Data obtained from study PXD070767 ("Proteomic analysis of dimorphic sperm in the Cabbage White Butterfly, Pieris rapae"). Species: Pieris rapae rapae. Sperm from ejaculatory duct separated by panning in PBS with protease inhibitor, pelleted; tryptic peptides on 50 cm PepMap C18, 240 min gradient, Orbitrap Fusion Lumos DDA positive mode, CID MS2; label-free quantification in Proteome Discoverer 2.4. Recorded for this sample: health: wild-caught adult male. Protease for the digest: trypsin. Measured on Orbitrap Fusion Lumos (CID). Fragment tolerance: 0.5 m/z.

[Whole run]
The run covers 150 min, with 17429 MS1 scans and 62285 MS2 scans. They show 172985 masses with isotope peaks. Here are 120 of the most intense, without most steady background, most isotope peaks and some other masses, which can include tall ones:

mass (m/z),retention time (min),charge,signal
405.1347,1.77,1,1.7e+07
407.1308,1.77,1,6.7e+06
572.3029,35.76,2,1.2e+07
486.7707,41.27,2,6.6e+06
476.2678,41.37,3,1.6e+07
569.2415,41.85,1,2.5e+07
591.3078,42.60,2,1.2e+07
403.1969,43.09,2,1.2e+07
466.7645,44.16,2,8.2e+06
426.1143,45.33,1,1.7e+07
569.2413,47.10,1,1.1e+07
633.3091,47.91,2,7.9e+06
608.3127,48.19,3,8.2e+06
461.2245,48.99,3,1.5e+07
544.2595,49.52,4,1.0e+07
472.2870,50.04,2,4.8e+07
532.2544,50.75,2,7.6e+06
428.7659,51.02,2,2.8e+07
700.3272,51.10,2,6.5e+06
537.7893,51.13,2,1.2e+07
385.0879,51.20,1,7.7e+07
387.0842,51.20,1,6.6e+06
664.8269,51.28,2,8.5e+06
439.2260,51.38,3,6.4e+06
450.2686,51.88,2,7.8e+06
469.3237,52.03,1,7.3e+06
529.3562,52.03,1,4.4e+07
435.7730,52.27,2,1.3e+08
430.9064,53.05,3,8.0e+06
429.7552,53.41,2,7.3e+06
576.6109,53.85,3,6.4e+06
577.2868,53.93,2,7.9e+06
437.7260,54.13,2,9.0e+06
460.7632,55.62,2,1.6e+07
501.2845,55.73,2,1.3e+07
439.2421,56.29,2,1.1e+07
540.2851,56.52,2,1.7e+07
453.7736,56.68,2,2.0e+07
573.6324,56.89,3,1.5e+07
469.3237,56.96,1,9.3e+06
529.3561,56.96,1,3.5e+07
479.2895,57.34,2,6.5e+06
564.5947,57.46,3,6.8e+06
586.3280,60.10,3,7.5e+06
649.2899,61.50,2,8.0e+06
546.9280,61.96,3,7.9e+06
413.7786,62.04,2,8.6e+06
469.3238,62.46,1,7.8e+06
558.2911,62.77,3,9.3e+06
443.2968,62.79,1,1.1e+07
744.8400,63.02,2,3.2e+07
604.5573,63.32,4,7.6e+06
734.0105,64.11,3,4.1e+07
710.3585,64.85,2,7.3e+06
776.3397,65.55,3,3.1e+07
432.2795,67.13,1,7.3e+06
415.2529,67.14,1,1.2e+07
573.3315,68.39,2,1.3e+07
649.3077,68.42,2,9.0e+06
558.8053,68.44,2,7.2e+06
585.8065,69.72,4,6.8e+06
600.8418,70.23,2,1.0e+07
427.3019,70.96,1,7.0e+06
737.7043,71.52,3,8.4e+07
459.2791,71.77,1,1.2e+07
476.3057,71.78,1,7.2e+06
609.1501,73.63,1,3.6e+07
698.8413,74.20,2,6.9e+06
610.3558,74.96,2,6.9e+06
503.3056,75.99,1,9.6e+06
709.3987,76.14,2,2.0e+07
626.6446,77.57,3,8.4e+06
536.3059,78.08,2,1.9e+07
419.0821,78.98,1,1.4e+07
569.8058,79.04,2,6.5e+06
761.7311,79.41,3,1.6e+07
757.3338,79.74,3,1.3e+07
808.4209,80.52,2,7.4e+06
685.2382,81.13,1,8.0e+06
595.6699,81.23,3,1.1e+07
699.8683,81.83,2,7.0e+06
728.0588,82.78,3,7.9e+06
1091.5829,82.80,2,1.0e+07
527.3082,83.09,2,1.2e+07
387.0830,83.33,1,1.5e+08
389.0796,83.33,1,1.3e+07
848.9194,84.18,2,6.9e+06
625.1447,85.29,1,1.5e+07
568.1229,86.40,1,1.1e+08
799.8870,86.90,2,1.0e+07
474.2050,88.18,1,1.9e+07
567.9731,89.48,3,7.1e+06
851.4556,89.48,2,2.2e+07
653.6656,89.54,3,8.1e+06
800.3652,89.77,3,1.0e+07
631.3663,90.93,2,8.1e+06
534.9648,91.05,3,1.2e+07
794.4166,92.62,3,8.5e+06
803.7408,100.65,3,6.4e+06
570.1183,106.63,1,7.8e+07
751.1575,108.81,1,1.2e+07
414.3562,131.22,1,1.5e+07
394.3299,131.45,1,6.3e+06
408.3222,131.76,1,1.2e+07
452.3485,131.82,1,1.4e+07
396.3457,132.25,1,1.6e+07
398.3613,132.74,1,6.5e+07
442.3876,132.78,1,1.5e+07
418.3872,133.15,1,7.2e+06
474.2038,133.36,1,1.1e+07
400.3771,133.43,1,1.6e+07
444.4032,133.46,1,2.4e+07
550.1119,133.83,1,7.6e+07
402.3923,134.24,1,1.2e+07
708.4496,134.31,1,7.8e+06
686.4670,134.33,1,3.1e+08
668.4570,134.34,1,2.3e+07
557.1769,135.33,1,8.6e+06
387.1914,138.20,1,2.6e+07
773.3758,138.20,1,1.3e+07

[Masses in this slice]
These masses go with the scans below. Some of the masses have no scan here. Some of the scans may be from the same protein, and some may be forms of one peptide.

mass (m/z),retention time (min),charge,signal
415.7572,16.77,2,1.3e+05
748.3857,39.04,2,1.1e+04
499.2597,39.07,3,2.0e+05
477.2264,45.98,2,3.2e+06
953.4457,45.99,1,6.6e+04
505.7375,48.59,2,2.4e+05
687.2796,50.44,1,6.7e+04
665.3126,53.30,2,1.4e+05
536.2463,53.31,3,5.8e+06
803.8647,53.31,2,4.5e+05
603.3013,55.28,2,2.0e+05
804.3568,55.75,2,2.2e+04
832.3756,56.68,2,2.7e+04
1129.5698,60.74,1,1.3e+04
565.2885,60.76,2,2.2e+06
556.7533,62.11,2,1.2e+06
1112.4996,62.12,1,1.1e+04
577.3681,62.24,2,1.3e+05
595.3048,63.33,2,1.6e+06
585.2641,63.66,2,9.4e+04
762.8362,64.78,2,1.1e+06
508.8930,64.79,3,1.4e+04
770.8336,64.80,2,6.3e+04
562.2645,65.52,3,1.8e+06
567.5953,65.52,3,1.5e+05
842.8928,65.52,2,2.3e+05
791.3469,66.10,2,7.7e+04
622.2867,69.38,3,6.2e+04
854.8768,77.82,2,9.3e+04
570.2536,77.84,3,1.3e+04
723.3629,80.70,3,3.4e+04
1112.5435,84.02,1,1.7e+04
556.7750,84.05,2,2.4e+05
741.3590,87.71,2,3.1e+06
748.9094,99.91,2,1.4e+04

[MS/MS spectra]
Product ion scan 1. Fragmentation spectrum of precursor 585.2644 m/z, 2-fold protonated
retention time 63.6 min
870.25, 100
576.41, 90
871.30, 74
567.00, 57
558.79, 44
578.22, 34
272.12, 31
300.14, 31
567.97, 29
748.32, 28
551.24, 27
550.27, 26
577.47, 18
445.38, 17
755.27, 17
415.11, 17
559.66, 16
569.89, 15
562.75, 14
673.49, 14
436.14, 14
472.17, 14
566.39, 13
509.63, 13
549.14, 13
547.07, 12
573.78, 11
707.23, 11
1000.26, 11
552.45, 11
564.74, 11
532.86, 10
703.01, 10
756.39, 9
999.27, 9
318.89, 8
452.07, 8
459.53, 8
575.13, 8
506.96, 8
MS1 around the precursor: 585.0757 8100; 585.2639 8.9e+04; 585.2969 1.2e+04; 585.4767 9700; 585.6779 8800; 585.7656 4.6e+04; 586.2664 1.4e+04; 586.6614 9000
Rank 1: [+57.0215]-IEDGFDFNR [probable]
Fragment assignments: a2+ at 272.12, b2+ at 300.14, b3+ at 415.11, y3+ at 436.14, b4+ at 472.17, y4+ at 551.24, prec-H2O++ at 576.41, y6+ at 755.27, y6+ iso1 at 756.39, y7+ at 870.25, y8+ at 999.27

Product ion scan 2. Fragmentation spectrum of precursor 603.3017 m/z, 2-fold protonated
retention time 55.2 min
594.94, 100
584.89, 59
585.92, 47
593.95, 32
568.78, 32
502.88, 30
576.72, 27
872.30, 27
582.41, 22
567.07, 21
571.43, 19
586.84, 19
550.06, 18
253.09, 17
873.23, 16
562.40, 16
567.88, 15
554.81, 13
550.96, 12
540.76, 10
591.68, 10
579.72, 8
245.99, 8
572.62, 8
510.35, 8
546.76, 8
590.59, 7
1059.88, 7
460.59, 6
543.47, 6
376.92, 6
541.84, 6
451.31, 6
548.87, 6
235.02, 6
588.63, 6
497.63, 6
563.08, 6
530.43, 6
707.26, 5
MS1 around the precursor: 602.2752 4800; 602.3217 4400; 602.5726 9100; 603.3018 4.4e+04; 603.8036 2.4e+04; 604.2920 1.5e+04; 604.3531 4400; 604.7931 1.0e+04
Rank 1: WM[+15.9949]NNDIAVVK [probable]
Fragment assignments: y2+ at 245.99, y9++ at 510.35, prec-H2O++ at 593.95, y8+ at 872.30, y8+ iso1 at 873.23

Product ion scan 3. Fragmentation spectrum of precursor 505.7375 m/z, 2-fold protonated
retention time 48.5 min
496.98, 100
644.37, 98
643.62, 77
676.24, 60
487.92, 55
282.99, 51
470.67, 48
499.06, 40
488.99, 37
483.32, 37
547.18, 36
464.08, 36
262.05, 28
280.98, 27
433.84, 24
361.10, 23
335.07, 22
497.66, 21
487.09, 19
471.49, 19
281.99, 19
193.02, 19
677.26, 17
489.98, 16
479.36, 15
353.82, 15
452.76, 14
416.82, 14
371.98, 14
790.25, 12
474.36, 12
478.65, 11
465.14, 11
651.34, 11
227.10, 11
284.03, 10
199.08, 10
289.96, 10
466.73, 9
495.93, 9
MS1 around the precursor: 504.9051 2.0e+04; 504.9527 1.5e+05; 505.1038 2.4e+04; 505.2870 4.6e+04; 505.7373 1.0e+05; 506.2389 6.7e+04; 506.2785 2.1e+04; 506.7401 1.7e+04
Rank 1: [+57.0215]-YNEWVSR [probable]
Fragment assignments: a1+ at 193.02, y2+ at 262.05, b2+ at 335.07, y3+ at 361.10, b3+ at 464.08, b3+ iso1 at 465.14, prec-H2O++ at 496.98, y4+ at 547.18, y5+ at 676.24, y5+ iso1 at 677.26, y6+ at 790.25

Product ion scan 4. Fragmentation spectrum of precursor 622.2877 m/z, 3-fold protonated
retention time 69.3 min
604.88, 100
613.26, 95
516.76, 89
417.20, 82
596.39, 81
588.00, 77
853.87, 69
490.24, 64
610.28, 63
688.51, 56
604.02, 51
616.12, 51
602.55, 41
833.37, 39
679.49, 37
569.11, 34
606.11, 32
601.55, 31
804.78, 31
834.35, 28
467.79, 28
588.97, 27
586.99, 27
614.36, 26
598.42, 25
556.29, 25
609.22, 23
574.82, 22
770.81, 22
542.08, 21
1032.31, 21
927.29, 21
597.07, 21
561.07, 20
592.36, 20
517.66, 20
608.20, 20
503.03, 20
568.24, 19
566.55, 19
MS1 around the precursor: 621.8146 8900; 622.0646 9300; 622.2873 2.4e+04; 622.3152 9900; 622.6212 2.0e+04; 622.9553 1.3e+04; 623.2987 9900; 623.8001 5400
Rank 1: RYFDAYDTPFVGEER [favoured]
Fragment assignments: y7++ at 417.20, y8++ at 467.79, y4+ at 490.24, b8++ at 516.76, b9-H2O++ at 556.29, b11++ at 688.51, y7+ at 833.37, b8+ at 1032.31

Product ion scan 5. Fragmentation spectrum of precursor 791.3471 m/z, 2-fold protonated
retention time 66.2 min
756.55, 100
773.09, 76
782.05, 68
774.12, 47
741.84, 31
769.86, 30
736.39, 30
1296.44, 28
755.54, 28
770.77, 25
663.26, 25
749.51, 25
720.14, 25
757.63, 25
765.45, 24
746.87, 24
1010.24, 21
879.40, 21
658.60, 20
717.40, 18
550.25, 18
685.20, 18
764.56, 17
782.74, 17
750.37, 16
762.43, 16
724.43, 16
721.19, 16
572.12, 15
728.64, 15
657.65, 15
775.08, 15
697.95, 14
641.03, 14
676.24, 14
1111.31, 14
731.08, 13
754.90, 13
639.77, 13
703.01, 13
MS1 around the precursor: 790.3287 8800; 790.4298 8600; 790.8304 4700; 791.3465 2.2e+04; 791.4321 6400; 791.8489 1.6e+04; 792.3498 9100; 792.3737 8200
Rank 1: [+57.0215]-DIGQTMSEIC[+57.0215]NEK [favoured]
Fragment assignments: y4+ at 550.25, b5+ at 572.12, y5+ at 663.26, b6-H2O+ at 685.20, prec-H2O++ at 782.05, y7+ at 879.40, y8+ at 1010.24, y9+ at 1111.31, y11+ at 1296.44

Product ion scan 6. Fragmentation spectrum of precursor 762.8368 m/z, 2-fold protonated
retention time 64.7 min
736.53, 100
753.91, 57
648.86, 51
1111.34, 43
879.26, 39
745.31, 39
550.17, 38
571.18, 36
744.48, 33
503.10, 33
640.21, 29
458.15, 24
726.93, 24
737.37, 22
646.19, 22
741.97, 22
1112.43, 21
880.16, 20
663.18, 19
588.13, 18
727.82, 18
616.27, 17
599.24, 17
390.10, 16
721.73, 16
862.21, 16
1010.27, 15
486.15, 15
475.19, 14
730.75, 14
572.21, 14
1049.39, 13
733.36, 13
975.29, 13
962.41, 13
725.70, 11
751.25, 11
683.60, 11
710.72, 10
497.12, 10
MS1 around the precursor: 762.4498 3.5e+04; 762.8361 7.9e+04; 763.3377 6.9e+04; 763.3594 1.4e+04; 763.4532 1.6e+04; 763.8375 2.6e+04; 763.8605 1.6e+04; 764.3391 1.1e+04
Rank 1: DIGQTMSEIC[+57.0215]NEK [secure]
Fragment assignments: y3+ at 390.10, b5-H2O+ at 497.12, y4+ at 550.17, b6+ at 646.19, y11++ at 648.86, y5+ at 663.18, b7+ at 733.36, prec-H2O++ at 753.91, b8+ at 862.21, y7+ at 879.26, y7+ iso1 at 880.16, b9+ at 975.29, y8+ at 1010.27, y9+ at 1111.34, y9+ iso1 at 1112.43

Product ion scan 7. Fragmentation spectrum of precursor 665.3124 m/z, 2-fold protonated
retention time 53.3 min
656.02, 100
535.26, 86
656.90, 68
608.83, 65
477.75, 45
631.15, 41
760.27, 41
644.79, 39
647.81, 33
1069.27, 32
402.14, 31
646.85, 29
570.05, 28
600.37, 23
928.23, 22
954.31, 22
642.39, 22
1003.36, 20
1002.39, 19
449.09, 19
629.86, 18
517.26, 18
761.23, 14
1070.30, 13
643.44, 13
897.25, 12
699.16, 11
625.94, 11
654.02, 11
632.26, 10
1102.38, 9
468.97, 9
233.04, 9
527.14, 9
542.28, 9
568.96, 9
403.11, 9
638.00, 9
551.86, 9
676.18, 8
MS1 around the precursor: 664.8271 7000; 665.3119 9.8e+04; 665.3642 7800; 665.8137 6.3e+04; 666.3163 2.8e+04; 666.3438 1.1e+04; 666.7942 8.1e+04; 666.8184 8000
Rank 1: IFDGHENDNIR [secure]
Fragment assignments: a2+ at 233.04, y3+ at 402.14, y3+ iso1 at 403.11, y7++ at 449.09, y8++ at 477.75, y4+ at 517.26, y9++ at 535.26, b5+ at 570.05, y10++ at 608.83, y5+ at 631.15, y5+ iso1 at 632.26, prec-H2O++ at 656.02, b6+ at 699.16, y6+ at 760.27, y6+ iso1 at 761.23, y7+ at 897.25, b8+ at 928.23, y8+ at 954.31, y9+ at 1069.27, y9+ iso1 at 1070.30

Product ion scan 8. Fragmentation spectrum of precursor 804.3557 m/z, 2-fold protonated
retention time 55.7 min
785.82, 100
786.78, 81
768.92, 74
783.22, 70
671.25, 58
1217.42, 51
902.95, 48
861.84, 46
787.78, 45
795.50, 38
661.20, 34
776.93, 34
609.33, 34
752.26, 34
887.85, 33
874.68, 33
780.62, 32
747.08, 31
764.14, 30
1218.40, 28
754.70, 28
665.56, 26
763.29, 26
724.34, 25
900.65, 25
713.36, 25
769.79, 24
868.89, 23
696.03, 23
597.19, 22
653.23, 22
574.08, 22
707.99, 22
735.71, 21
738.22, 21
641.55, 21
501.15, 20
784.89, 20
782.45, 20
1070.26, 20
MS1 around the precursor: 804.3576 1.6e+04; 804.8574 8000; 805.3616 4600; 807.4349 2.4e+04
Rank 1: NYIFDGHEN[+0.9840]DNIR [uncertain] / NYIFDGHENDN[+0.9840]IR [uncertain]
Fragment assignments (first sequence): y10++ at 609.33, b5+ at 653.23, prec-H2O++ at 795.50, y9+ at 1070.26, y10+ at 1217.42, y10+ iso1 at 1218.40

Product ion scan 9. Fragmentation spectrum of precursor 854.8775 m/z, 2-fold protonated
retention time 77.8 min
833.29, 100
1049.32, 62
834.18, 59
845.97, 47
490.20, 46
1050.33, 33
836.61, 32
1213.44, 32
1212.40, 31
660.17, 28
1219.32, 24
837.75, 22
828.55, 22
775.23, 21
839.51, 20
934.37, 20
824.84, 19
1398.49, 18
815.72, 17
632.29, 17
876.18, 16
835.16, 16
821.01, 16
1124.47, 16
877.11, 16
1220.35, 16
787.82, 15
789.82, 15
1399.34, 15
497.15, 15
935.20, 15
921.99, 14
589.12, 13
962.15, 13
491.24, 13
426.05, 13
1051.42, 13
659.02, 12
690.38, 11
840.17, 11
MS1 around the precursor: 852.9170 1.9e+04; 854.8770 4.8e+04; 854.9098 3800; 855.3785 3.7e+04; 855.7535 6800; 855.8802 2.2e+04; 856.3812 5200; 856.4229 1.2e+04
Rank 1: YFDAYDTPFVGEER [secure]
Fragment assignments: b3+ at 426.05, y4+ at 490.20, y4+ iso1 at 491.24, b4+ at 497.15, y5+ at 589.12, b5+ at 660.17, b6+ at 775.23, y7+ at 833.29, y7+ iso1 at 834.18, prec-H2O++ at 845.97, b7+ at 876.18, y8+ at 934.37, y8+ iso1 at 935.20, y9+ at 1049.32, y9+ iso1 at 1050.33, y10+ at 1212.40, b10+ at 1219.32, b10+ iso1 at 1220.35, y12+ at 1398.49, y12+ iso1 at 1399.34

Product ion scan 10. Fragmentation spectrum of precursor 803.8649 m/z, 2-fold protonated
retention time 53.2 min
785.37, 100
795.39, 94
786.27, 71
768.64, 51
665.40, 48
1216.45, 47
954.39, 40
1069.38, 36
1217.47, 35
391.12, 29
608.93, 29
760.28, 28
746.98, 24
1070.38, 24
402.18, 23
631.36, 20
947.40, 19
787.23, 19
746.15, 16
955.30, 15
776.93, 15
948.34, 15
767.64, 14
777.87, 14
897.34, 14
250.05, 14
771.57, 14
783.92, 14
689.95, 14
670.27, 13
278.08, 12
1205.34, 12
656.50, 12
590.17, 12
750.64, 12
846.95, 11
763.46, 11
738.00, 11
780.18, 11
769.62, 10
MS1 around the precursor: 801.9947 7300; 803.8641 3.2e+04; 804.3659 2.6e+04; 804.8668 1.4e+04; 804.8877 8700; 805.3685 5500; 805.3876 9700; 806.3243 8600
Compared with scan 7, this peptide measures about 277.11 Da heavier. The two peak together, so the shorter may have broken off the longer in the ion source. Recurring here: scan 7's y3+, y5+, y6+, y7+, y8+, y9+ and y10++. Moved by the same mass: that scan's b8+ to 1205.34 (b10+ here).
Rank 1: NYIFDGHENDNIR [secure]
Fragment assignments: a2+ at 250.05, b2+ at 278.08, b3+ at 391.12, y3+ at 402.18, y10++ at 608.93, y5+ at 631.36, y11++ at 665.40, y12++ at 746.98, y6+ at 760.28, y7+ at 897.34, y8+ at 954.39, y8+ iso1 at 955.30, y9+ at 1069.38, y9+ iso1 at 1070.38, b10+ at 1205.34, y10+ at 1216.45, y10+ iso1 at 1217.47

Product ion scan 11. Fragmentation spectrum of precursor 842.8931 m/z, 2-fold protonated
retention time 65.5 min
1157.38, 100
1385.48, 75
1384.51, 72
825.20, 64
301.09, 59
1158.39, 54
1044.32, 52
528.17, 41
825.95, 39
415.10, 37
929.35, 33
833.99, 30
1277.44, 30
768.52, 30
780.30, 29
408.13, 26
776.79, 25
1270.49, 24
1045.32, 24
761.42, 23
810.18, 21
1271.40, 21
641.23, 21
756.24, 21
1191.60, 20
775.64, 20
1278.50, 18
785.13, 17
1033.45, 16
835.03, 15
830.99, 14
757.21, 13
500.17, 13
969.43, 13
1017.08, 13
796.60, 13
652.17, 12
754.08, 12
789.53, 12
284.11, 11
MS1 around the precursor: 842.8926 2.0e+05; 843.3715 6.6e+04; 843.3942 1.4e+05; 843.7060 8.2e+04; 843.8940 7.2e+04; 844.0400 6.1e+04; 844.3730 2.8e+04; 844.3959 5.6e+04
Rank 1: YHNIIDNYMIC[+57.0215]TK [secure]
Fragment assignments: b2+ at 301.09, y3+ at 408.13, b3+ at 415.10, a4+ at 500.17, b4+ at 528.17, b5+ at 641.23, y5+ at 652.17, b6+ at 756.24, b6+ iso1 at 757.21, y12++ at 761.42, prec-H2O++ at 833.99, y7+ at 929.35, b8+ at 1033.45, y8+ at 1044.32, y8+ iso1 at 1045.32, y9+ at 1157.38, y9+ iso1 at 1158.39, y10+ at 1270.49, y10+ iso1 at 1271.40, b10+ at 1277.44, b10+ iso1 at 1278.50, y11+ at 1384.51, y11+ iso1 at 1385.48

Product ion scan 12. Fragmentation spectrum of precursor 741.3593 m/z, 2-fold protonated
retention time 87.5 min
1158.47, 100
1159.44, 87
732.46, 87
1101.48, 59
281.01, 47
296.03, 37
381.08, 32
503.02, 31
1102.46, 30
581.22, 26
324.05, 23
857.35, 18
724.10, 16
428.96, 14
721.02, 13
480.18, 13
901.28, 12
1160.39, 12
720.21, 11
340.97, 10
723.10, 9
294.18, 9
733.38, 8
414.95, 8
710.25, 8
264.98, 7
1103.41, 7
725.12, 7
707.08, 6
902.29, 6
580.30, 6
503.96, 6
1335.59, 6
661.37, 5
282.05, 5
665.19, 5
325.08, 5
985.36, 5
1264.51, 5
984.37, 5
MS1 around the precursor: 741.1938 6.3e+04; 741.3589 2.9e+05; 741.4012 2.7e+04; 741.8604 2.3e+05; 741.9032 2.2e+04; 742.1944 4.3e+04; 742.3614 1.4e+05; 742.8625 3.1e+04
Rank 1: C[+57.0215]YGPFLYTSVFK [secure]
Fragment assignments: y2+ at 294.18, a2+ at 296.03, b2+ at 324.05, b3+ at 381.08, y7++ at 428.96, y4+ at 480.18, y8++ at 503.02, y5+ at 581.22, y11++ at 661.37, a6+ at 710.25, b6-H2O+ at 720.21, prec-H2O++ at 732.46, y7+ at 857.35, b7+ at 901.28, b7+ iso1 at 902.29, b8-H2O+ at 984.37, b8-NH3+ at 985.36, y9+ at 1101.48, y9+ iso1 at 1102.46, y10+ at 1158.47, y10+ iso1 at 1159.44, b11+ at 1335.59

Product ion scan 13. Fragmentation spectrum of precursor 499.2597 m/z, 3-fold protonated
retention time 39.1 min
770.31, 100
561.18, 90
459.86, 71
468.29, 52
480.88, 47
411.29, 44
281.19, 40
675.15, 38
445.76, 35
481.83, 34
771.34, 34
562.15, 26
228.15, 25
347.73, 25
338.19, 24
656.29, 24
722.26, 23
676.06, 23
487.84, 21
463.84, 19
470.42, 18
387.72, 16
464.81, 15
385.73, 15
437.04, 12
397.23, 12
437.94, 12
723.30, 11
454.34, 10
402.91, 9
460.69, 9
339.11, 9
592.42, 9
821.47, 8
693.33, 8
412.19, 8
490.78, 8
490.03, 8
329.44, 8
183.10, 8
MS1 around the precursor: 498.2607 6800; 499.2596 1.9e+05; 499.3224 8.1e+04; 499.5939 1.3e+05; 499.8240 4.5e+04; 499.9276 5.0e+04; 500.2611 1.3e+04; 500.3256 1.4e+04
Rank 1: ENGSSSIM[+15.9949]ISTILK [probable]
Fragment assignments: y5++ at 281.19, b7++ at 338.19, y7++ at 411.29, y5+ at 561.18, y6-H2O+ at 656.29, b7+ or b13++ at 675.15, y7+ at 821.47

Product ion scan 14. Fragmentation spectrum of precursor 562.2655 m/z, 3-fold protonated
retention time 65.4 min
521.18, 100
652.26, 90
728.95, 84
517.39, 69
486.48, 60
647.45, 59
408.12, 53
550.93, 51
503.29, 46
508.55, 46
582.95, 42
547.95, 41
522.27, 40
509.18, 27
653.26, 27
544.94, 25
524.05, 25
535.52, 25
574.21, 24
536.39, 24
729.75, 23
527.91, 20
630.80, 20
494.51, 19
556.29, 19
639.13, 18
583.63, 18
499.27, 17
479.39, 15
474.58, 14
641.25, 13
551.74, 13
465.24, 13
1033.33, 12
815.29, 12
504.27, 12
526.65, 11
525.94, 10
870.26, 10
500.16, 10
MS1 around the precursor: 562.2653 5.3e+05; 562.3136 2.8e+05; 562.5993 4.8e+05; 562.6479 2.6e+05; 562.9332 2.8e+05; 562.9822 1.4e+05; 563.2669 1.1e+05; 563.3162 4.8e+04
The same neutral mass as scan 11, at another charge and at about the same time. Shared peaks include that scan's b5+, b8+, y3+ and y5+.
Rank 1: YHNIIDNYMIC[+57.0215]TK [secure]
Fragment assignments: y3+ at 408.12, y7++ at 465.24, b8++ at 517.39, y4+ at 521.18, y4+ iso1 at 522.27, prec-H2O+++ at 556.29, b9++ at 582.95, b10++ at 639.13, b5+ at 641.25, y5+ at 652.26, y5+ iso1 at 653.26, y6+ at 815.29, b7+ at 870.26, b8+ at 1033.33

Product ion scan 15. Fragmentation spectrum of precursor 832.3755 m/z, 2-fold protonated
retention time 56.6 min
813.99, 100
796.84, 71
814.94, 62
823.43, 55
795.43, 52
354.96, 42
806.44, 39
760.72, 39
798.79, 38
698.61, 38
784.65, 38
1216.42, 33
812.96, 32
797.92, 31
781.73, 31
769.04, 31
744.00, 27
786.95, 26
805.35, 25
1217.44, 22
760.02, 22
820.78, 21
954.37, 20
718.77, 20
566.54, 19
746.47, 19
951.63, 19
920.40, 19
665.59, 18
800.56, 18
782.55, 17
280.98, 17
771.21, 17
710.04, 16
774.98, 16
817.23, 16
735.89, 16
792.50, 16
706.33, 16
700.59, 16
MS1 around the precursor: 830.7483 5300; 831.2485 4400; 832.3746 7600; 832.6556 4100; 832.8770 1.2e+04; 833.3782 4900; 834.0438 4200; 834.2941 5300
Rank 1: [+57.0215]-NYIFDGHENDNIR [outside chance]
Fragment assignments: y11++ at 665.59, b5+ at 710.04, prec-H2O++ at 823.43, y8+ at 954.37, y10+ at 1216.42, y10+ iso1 at 1217.44

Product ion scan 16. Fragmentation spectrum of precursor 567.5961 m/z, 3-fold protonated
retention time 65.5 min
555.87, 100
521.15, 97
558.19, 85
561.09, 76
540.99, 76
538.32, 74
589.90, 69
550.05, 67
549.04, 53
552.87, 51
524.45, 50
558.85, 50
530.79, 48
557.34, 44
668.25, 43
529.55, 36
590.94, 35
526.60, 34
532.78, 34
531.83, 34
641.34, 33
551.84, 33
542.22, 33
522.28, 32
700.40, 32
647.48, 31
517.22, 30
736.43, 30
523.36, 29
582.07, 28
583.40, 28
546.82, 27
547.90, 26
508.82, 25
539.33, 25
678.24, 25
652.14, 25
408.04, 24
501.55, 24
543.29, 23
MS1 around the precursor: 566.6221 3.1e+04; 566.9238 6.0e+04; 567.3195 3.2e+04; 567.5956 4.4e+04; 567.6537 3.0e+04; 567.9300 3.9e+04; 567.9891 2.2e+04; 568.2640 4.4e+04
Compared with scan 14, this peptide measures about 15.99 Da heavier. Recurring here: that scan's b5+, b8++, y3+ and y4+. Moved by the same mass, divided by the ion's charge: scan 14's b10++ to 647.48, y5+ to 668.25.
Rank 1: YHNIIDNYM[+15.9949]IC[+57.0215]TK [probable]
Fragment assignments: y3+ at 408.04, b8++ at 517.22, y4+ at 521.15, y4+ iso1 at 522.28, y8++ at 530.79, b5+ at 641.34, b10++ at 647.48, y5+ at 668.25

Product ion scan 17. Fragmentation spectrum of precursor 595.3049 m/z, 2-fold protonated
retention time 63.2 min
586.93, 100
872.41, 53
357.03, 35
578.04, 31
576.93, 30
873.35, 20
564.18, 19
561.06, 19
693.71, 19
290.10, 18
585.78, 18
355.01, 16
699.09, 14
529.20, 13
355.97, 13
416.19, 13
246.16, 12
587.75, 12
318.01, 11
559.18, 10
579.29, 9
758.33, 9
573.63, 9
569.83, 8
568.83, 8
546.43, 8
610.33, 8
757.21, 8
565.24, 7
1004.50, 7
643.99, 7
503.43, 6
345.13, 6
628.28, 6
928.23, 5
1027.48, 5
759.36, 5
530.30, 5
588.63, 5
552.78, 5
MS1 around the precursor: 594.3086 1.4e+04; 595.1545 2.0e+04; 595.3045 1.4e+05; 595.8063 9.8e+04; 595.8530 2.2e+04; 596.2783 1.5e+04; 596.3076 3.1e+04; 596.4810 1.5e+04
Rank 1: WMNNDIAVVK [secure]
Fragment assignments: y2+ at 246.16, a2+ at 290.10, b2+ at 318.01, y3+ at 345.13, y4+ at 416.19, y5+ at 529.20, y5+ iso1 at 530.30, b5-NH3+ at 643.99, b6-NH3+ at 757.21, y7+ at 758.33, y7+ iso1 at 759.36, y8+ at 872.41, y8+ iso1 at 873.35

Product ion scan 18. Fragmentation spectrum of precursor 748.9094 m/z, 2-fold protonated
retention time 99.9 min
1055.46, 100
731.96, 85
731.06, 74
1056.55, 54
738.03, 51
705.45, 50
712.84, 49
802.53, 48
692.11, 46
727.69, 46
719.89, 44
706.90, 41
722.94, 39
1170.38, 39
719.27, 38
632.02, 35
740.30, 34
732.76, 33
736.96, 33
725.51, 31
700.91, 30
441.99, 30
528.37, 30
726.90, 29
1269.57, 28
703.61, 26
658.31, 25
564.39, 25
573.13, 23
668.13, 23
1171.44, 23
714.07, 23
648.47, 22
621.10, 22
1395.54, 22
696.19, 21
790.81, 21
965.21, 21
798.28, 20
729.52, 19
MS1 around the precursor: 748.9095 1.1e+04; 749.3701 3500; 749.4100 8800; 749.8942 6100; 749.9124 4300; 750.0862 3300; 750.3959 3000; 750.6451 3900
Rank 1: LNVDPYLIQFFK [probable]
Fragment assignments: b4+ at 441.99, y8++ at 528.37, y11++ at 692.11, b7-NH3+ at 798.28, y8+ at 1055.46, y9+ at 1170.38, y9+ iso1 at 1171.44, y10+ at 1269.57

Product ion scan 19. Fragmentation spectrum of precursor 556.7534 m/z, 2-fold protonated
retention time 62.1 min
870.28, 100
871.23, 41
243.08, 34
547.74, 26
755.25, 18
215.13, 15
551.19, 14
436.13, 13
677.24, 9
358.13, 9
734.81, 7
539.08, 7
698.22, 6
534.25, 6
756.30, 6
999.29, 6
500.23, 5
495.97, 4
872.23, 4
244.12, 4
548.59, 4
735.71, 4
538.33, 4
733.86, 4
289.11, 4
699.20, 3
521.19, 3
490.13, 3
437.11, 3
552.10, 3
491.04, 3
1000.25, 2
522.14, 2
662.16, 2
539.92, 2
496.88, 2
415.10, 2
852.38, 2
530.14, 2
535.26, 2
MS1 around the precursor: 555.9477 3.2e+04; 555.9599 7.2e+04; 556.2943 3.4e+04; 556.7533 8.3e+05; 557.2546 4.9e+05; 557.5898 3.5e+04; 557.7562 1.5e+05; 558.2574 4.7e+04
Compared with scan 1, the neutral mass is about 57.02 Da lighter. Recurring here: scan 1's y3+, y4+, y6+, y7+ and y8+. Moved by the same mass: scan 1's b2+ to 243.08, b3+ to 358.13, b4+ to 415.10.
Rank 1: IEDGFDFNR [secure]
Fragment assignments: a2+ at 215.13, b2+ at 243.08, y2+ at 289.11, b3+ at 358.13, b4+ at 415.10, y3+ at 436.13, y3+ iso1 at 437.11, y8++ at 500.23, prec-H2O++ at 547.74, y4+ at 551.19, y4+ iso1 at 552.10, b6+ at 677.24, y5+ at 698.22, y5+ iso1 at 699.20, y6+ at 755.25, y6+ iso1 at 756.30, y7-H2O+ at 852.38, y7+ at 870.28, y7+ iso1 at 871.23, y8+ at 999.29, y8+ iso1 at 1000.25

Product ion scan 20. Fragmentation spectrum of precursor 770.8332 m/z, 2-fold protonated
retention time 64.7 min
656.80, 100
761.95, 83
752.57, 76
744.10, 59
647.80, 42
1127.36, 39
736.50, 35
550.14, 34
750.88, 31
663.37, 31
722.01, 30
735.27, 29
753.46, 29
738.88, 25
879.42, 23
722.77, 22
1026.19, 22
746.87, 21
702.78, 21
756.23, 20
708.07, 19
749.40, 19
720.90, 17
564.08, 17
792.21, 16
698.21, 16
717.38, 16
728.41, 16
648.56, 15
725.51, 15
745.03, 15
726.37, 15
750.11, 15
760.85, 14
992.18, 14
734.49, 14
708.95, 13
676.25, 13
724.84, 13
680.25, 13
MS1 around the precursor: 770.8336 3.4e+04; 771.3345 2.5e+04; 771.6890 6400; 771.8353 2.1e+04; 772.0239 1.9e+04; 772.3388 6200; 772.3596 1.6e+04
Against scan 6, this peptide measures about 15.99 Da heavier. Shared peaks include that scan's y4+, y5+ and y7+. Shifted by that mass, divided by the ion's charge: scan 6's b7+ to 749.40, y8+ to 1026.19, y9+ to 1127.36, y11++ to 656.80.
Rank 1: DIGQTM[+15.9949]SEIC[+57.0215]NEK [secure]
Fragment assignments: y4+ at 550.14, y11++ at 656.80, y5+ at 663.37, b7+ at 749.40, prec-H2O++ at 761.95, y6+ at 792.21, y7+ at 879.42, y8+ at 1026.19, y9+ at 1127.36

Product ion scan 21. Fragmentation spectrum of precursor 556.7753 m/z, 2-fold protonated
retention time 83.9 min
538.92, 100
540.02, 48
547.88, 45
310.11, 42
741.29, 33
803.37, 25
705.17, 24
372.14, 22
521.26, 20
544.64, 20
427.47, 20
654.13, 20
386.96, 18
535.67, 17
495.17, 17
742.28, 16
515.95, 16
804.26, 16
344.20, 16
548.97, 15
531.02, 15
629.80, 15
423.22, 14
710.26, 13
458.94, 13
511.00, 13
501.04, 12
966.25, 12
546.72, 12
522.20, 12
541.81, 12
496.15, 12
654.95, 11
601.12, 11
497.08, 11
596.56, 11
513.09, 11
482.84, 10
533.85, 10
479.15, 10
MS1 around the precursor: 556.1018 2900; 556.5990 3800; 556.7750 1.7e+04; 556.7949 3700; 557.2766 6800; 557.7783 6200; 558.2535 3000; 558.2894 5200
Rank 1: [-17.0265]-QFISC[+57.0215]AIYK [secure]
Fragment assignments: y2+ at 310.11, a3+ at 344.20, b3+ at 372.14, y3+ at 423.22, prec-H2O++ at 547.88, b5-H2O+ at 601.12, y5+ at 654.13, y5+ iso1 at 654.95, y6+ at 741.29, y6+ iso1 at 742.28, b7+ at 803.37, b7+ iso1 at 804.26, b8+ at 966.25

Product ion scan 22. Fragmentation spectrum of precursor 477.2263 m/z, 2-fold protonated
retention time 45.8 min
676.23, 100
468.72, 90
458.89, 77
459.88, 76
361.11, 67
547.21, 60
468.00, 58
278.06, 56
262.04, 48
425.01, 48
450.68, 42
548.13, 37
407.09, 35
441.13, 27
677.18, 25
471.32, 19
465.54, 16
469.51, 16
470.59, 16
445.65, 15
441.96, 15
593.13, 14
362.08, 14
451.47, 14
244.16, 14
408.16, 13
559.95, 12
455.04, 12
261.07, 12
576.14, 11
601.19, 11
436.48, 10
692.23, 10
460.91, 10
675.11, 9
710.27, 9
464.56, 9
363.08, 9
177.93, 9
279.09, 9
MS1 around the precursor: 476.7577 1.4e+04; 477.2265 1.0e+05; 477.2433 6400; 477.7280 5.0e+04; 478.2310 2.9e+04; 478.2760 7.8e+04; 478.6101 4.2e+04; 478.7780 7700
Against scan 3, the neutral mass is about 57.02 Da lighter. Shared peaks include scan 3's y2+, y3+, y4+ and y5+. Moved by the same mass: that scan's b2+ to 278.06, b3+ to 407.09.
Rank 1: YNEWVSR [secure]
Fragment assignments: b2-NH3+ at 261.07, y2+ at 262.04, b2+ at 278.06, y3+ at 361.11, y3+ iso1 at 362.08, b3+ at 407.09, b3+ iso1 at 408.16, prec-H2O++ at 468.00, y4+ at 547.21, b4-NH3+ at 576.14, b4+ at 593.13, b5-NH3+ at 675.11, y5+ at 676.23, y5+ iso1 at 677.18, b5+ at 692.23

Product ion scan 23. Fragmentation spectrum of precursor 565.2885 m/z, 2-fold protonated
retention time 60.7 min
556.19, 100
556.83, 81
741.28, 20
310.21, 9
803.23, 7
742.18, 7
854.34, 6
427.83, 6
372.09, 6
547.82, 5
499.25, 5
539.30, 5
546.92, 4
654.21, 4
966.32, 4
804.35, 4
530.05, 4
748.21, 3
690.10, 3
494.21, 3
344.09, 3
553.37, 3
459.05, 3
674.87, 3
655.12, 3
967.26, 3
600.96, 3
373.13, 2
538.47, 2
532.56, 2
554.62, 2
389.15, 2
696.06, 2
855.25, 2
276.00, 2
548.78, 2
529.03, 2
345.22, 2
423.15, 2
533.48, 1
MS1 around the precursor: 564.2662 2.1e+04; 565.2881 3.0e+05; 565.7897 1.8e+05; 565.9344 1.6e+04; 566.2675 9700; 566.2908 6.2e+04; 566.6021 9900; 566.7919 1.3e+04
Compared with scan 21, this peptide measures about 17.03 Da heavier. The peaks in common include that scan's y2+, y3+, y5+ and y6+. Shifted by that mass: scan 21's b3+ to 389.15.
Rank 1: QFISC[+57.0215]AIYK [secure]
Fragment assignments: y2+ at 310.21, b3-NH3+ at 372.09, b3+ at 389.15, y3+ at 423.15, y7++ at 427.83, y4+ at 494.21, prec-H2O++ at 556.19, y5+ at 654.21, y6+ at 741.28, y6+ iso1 at 742.18, b7-NH3+ at 803.23, b7-NH3+ iso1 at 804.35, y7+ at 854.34, y7+ iso1 at 855.25, b8-NH3+ at 966.32, b8-NH3+ iso1 at 967.26

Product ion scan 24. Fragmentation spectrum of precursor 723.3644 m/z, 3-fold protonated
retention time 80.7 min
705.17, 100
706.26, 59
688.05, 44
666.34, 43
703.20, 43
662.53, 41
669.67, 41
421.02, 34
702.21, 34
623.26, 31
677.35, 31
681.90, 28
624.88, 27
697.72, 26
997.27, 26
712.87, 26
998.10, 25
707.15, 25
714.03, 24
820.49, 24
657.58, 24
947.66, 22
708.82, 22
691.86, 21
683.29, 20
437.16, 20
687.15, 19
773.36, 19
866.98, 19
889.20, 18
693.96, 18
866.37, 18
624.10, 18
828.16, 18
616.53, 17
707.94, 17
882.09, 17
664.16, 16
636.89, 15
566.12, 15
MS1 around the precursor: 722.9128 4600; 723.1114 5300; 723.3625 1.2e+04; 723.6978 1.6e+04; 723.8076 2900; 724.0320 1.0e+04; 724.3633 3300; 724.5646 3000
Rank 1: SRDPVVLAVAC[+57.0215]YDVGEYVR [probable]
Fragment assignments: y3+ at 437.16, y4+ at 566.12, y10++ at 616.53, y5+ at 623.26, b14++ at 773.36, b8-H2O+ or y7-NH3+ at 820.49, b16++ at 866.37

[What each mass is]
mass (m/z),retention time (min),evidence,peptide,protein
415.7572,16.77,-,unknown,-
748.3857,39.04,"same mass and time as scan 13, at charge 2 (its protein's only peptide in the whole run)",ENGSSSIM[+15.9949]ISTILK,Serine/threonine-protein kinase TOR (A0A9P0XCP0) (rests on one peptide)
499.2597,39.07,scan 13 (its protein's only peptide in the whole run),ENGSSSIM[+15.9949]ISTILK,Serine/threonine-protein kinase TOR (A0A9P0XCP0) (rests on one peptide)
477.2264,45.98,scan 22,YNEWVSR,Peptidase S1 domain-containing protein (A0A9P0TY50)
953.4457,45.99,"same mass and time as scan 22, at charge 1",YNEWVSR,Peptidase S1 domain-containing protein (A0A9P0TY50)
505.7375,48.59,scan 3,[+57.0215]-YNEWVSR,Peptidase S1 domain-containing protein (A0A9P0TY50)
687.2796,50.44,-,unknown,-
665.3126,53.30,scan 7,IFDGHENDNIR,Peptidase S1 domain-containing protein (A0A9P0TY50)
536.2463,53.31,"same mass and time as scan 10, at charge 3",NYIFDGHENDNIR,Peptidase S1 domain-containing protein (A0A9P0TY50)
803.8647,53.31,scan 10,NYIFDGHENDNIR,Peptidase S1 domain-containing protein (A0A9P0TY50)
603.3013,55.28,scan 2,WM[+15.9949]NNDIAVVK,Peptidase S1 domain-containing protein (A0A9P0TY50)
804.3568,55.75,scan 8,NYIFDGHEN[+0.9840]DNIR (site uncertain),Peptidase S1 domain-containing protein (A0A9P0TY50)
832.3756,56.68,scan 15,[+57.0215]-NYIFDGHENDNIR (only a guess),"Peptidase S1 domain-containing protein (A0A9P0TY50), if the peptide is right"
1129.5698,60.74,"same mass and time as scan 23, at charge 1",QFISC[+57.0215]AIYK,Peptidase S1 domain-containing protein (A0A9P0TY50)
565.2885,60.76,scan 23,QFISC[+57.0215]AIYK,Peptidase S1 domain-containing protein (A0A9P0TY50)
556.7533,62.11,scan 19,IEDGFDFNR,Peptidase S1 domain-containing protein (A0A9P0TY50)
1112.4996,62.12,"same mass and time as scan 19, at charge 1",IEDGFDFNR,Peptidase S1 domain-containing protein (A0A9P0TY50)
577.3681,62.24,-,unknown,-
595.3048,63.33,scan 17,WMNNDIAVVK,Peptidase S1 domain-containing protein (A0A9P0TY50)
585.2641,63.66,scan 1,[+57.0215]-IEDGFDFNR,Peptidase S1 domain-containing protein (A0A9P0TY50)
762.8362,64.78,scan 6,DIGQTMSEIC[+57.0215]NEK,Peptidase S1 domain-containing protein (A0A9P0TY50)
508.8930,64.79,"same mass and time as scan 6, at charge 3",DIGQTMSEIC[+57.0215]NEK,Peptidase S1 domain-containing protein (A0A9P0TY50)
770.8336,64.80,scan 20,DIGQTM[+15.9949]SEIC[+57.0215]NEK,Peptidase S1 domain-containing protein (A0A9P0TY50)
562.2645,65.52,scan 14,YHNIIDNYMIC[+57.0215]TK,Peptidase S1 domain-containing protein (A0A9P0TY50)
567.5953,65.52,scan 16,YHNIIDNYM[+15.9949]IC[+57.0215]TK,Peptidase S1 domain-containing protein (A0A9P0TY50)
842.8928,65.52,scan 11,YHNIIDNYMIC[+57.0215]TK,Peptidase S1 domain-containing protein (A0A9P0TY50)
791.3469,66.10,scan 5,[+57.0215]-DIGQTMSEIC[+57.0215]NEK (uncertain),"Peptidase S1 domain-containing protein (A0A9P0TY50), if the peptide is right"
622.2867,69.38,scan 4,RYFDAYDTPFVGEER (uncertain),"Uncharacterized protein (A0A9P0X5L7), if the peptide is right"
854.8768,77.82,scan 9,YFDAYDTPFVGEER,Uncharacterized protein (A0A9P0X5L7)
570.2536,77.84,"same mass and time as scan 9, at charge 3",YFDAYDTPFVGEER,Uncharacterized protein (A0A9P0X5L7)
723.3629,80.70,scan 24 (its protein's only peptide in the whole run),SRDPVVLAVAC[+57.0215]YDVGEYVR,ATPase V1 complex subunit H C-terminal domain-containing protein (A0A9P0XCM1) (rests on one peptide)
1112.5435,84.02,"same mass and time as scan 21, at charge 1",[-17.0265]-QFISC[+57.0215]AIYK,Peptidase S1 domain-containing protein (A0A9P0TY50)
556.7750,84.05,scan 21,[-17.0265]-QFISC[+57.0215]AIYK,Peptidase S1 domain-containing protein (A0A9P0TY50)
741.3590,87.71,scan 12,C[+57.0215]YGPFLYTSVFK,Peptidase S1 domain-containing protein (A0A9P0TY50)
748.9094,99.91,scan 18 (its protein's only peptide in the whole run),LNVDPYLIQFFK,Ubiquitin carboxyl-terminal hydrolase 7 (A0A9P0TJA5) (rests on one peptide)

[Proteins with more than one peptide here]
- Scans 1, 2, 3, 6, 7, 8, 10, 11, 12, 14, 16, 17, 19, 20, 21, 22 and 23: 9 peptides of Peptidase S1 domain-containing protein (PIBRA_LOCUS12788, A0A9P0TY50, Pieris brassicae). These scans cover residues 762-793, 832-838, 867-892, 982-993 and 996-1004 of its 1050 residues. Scans 5 and 15 may belong here too.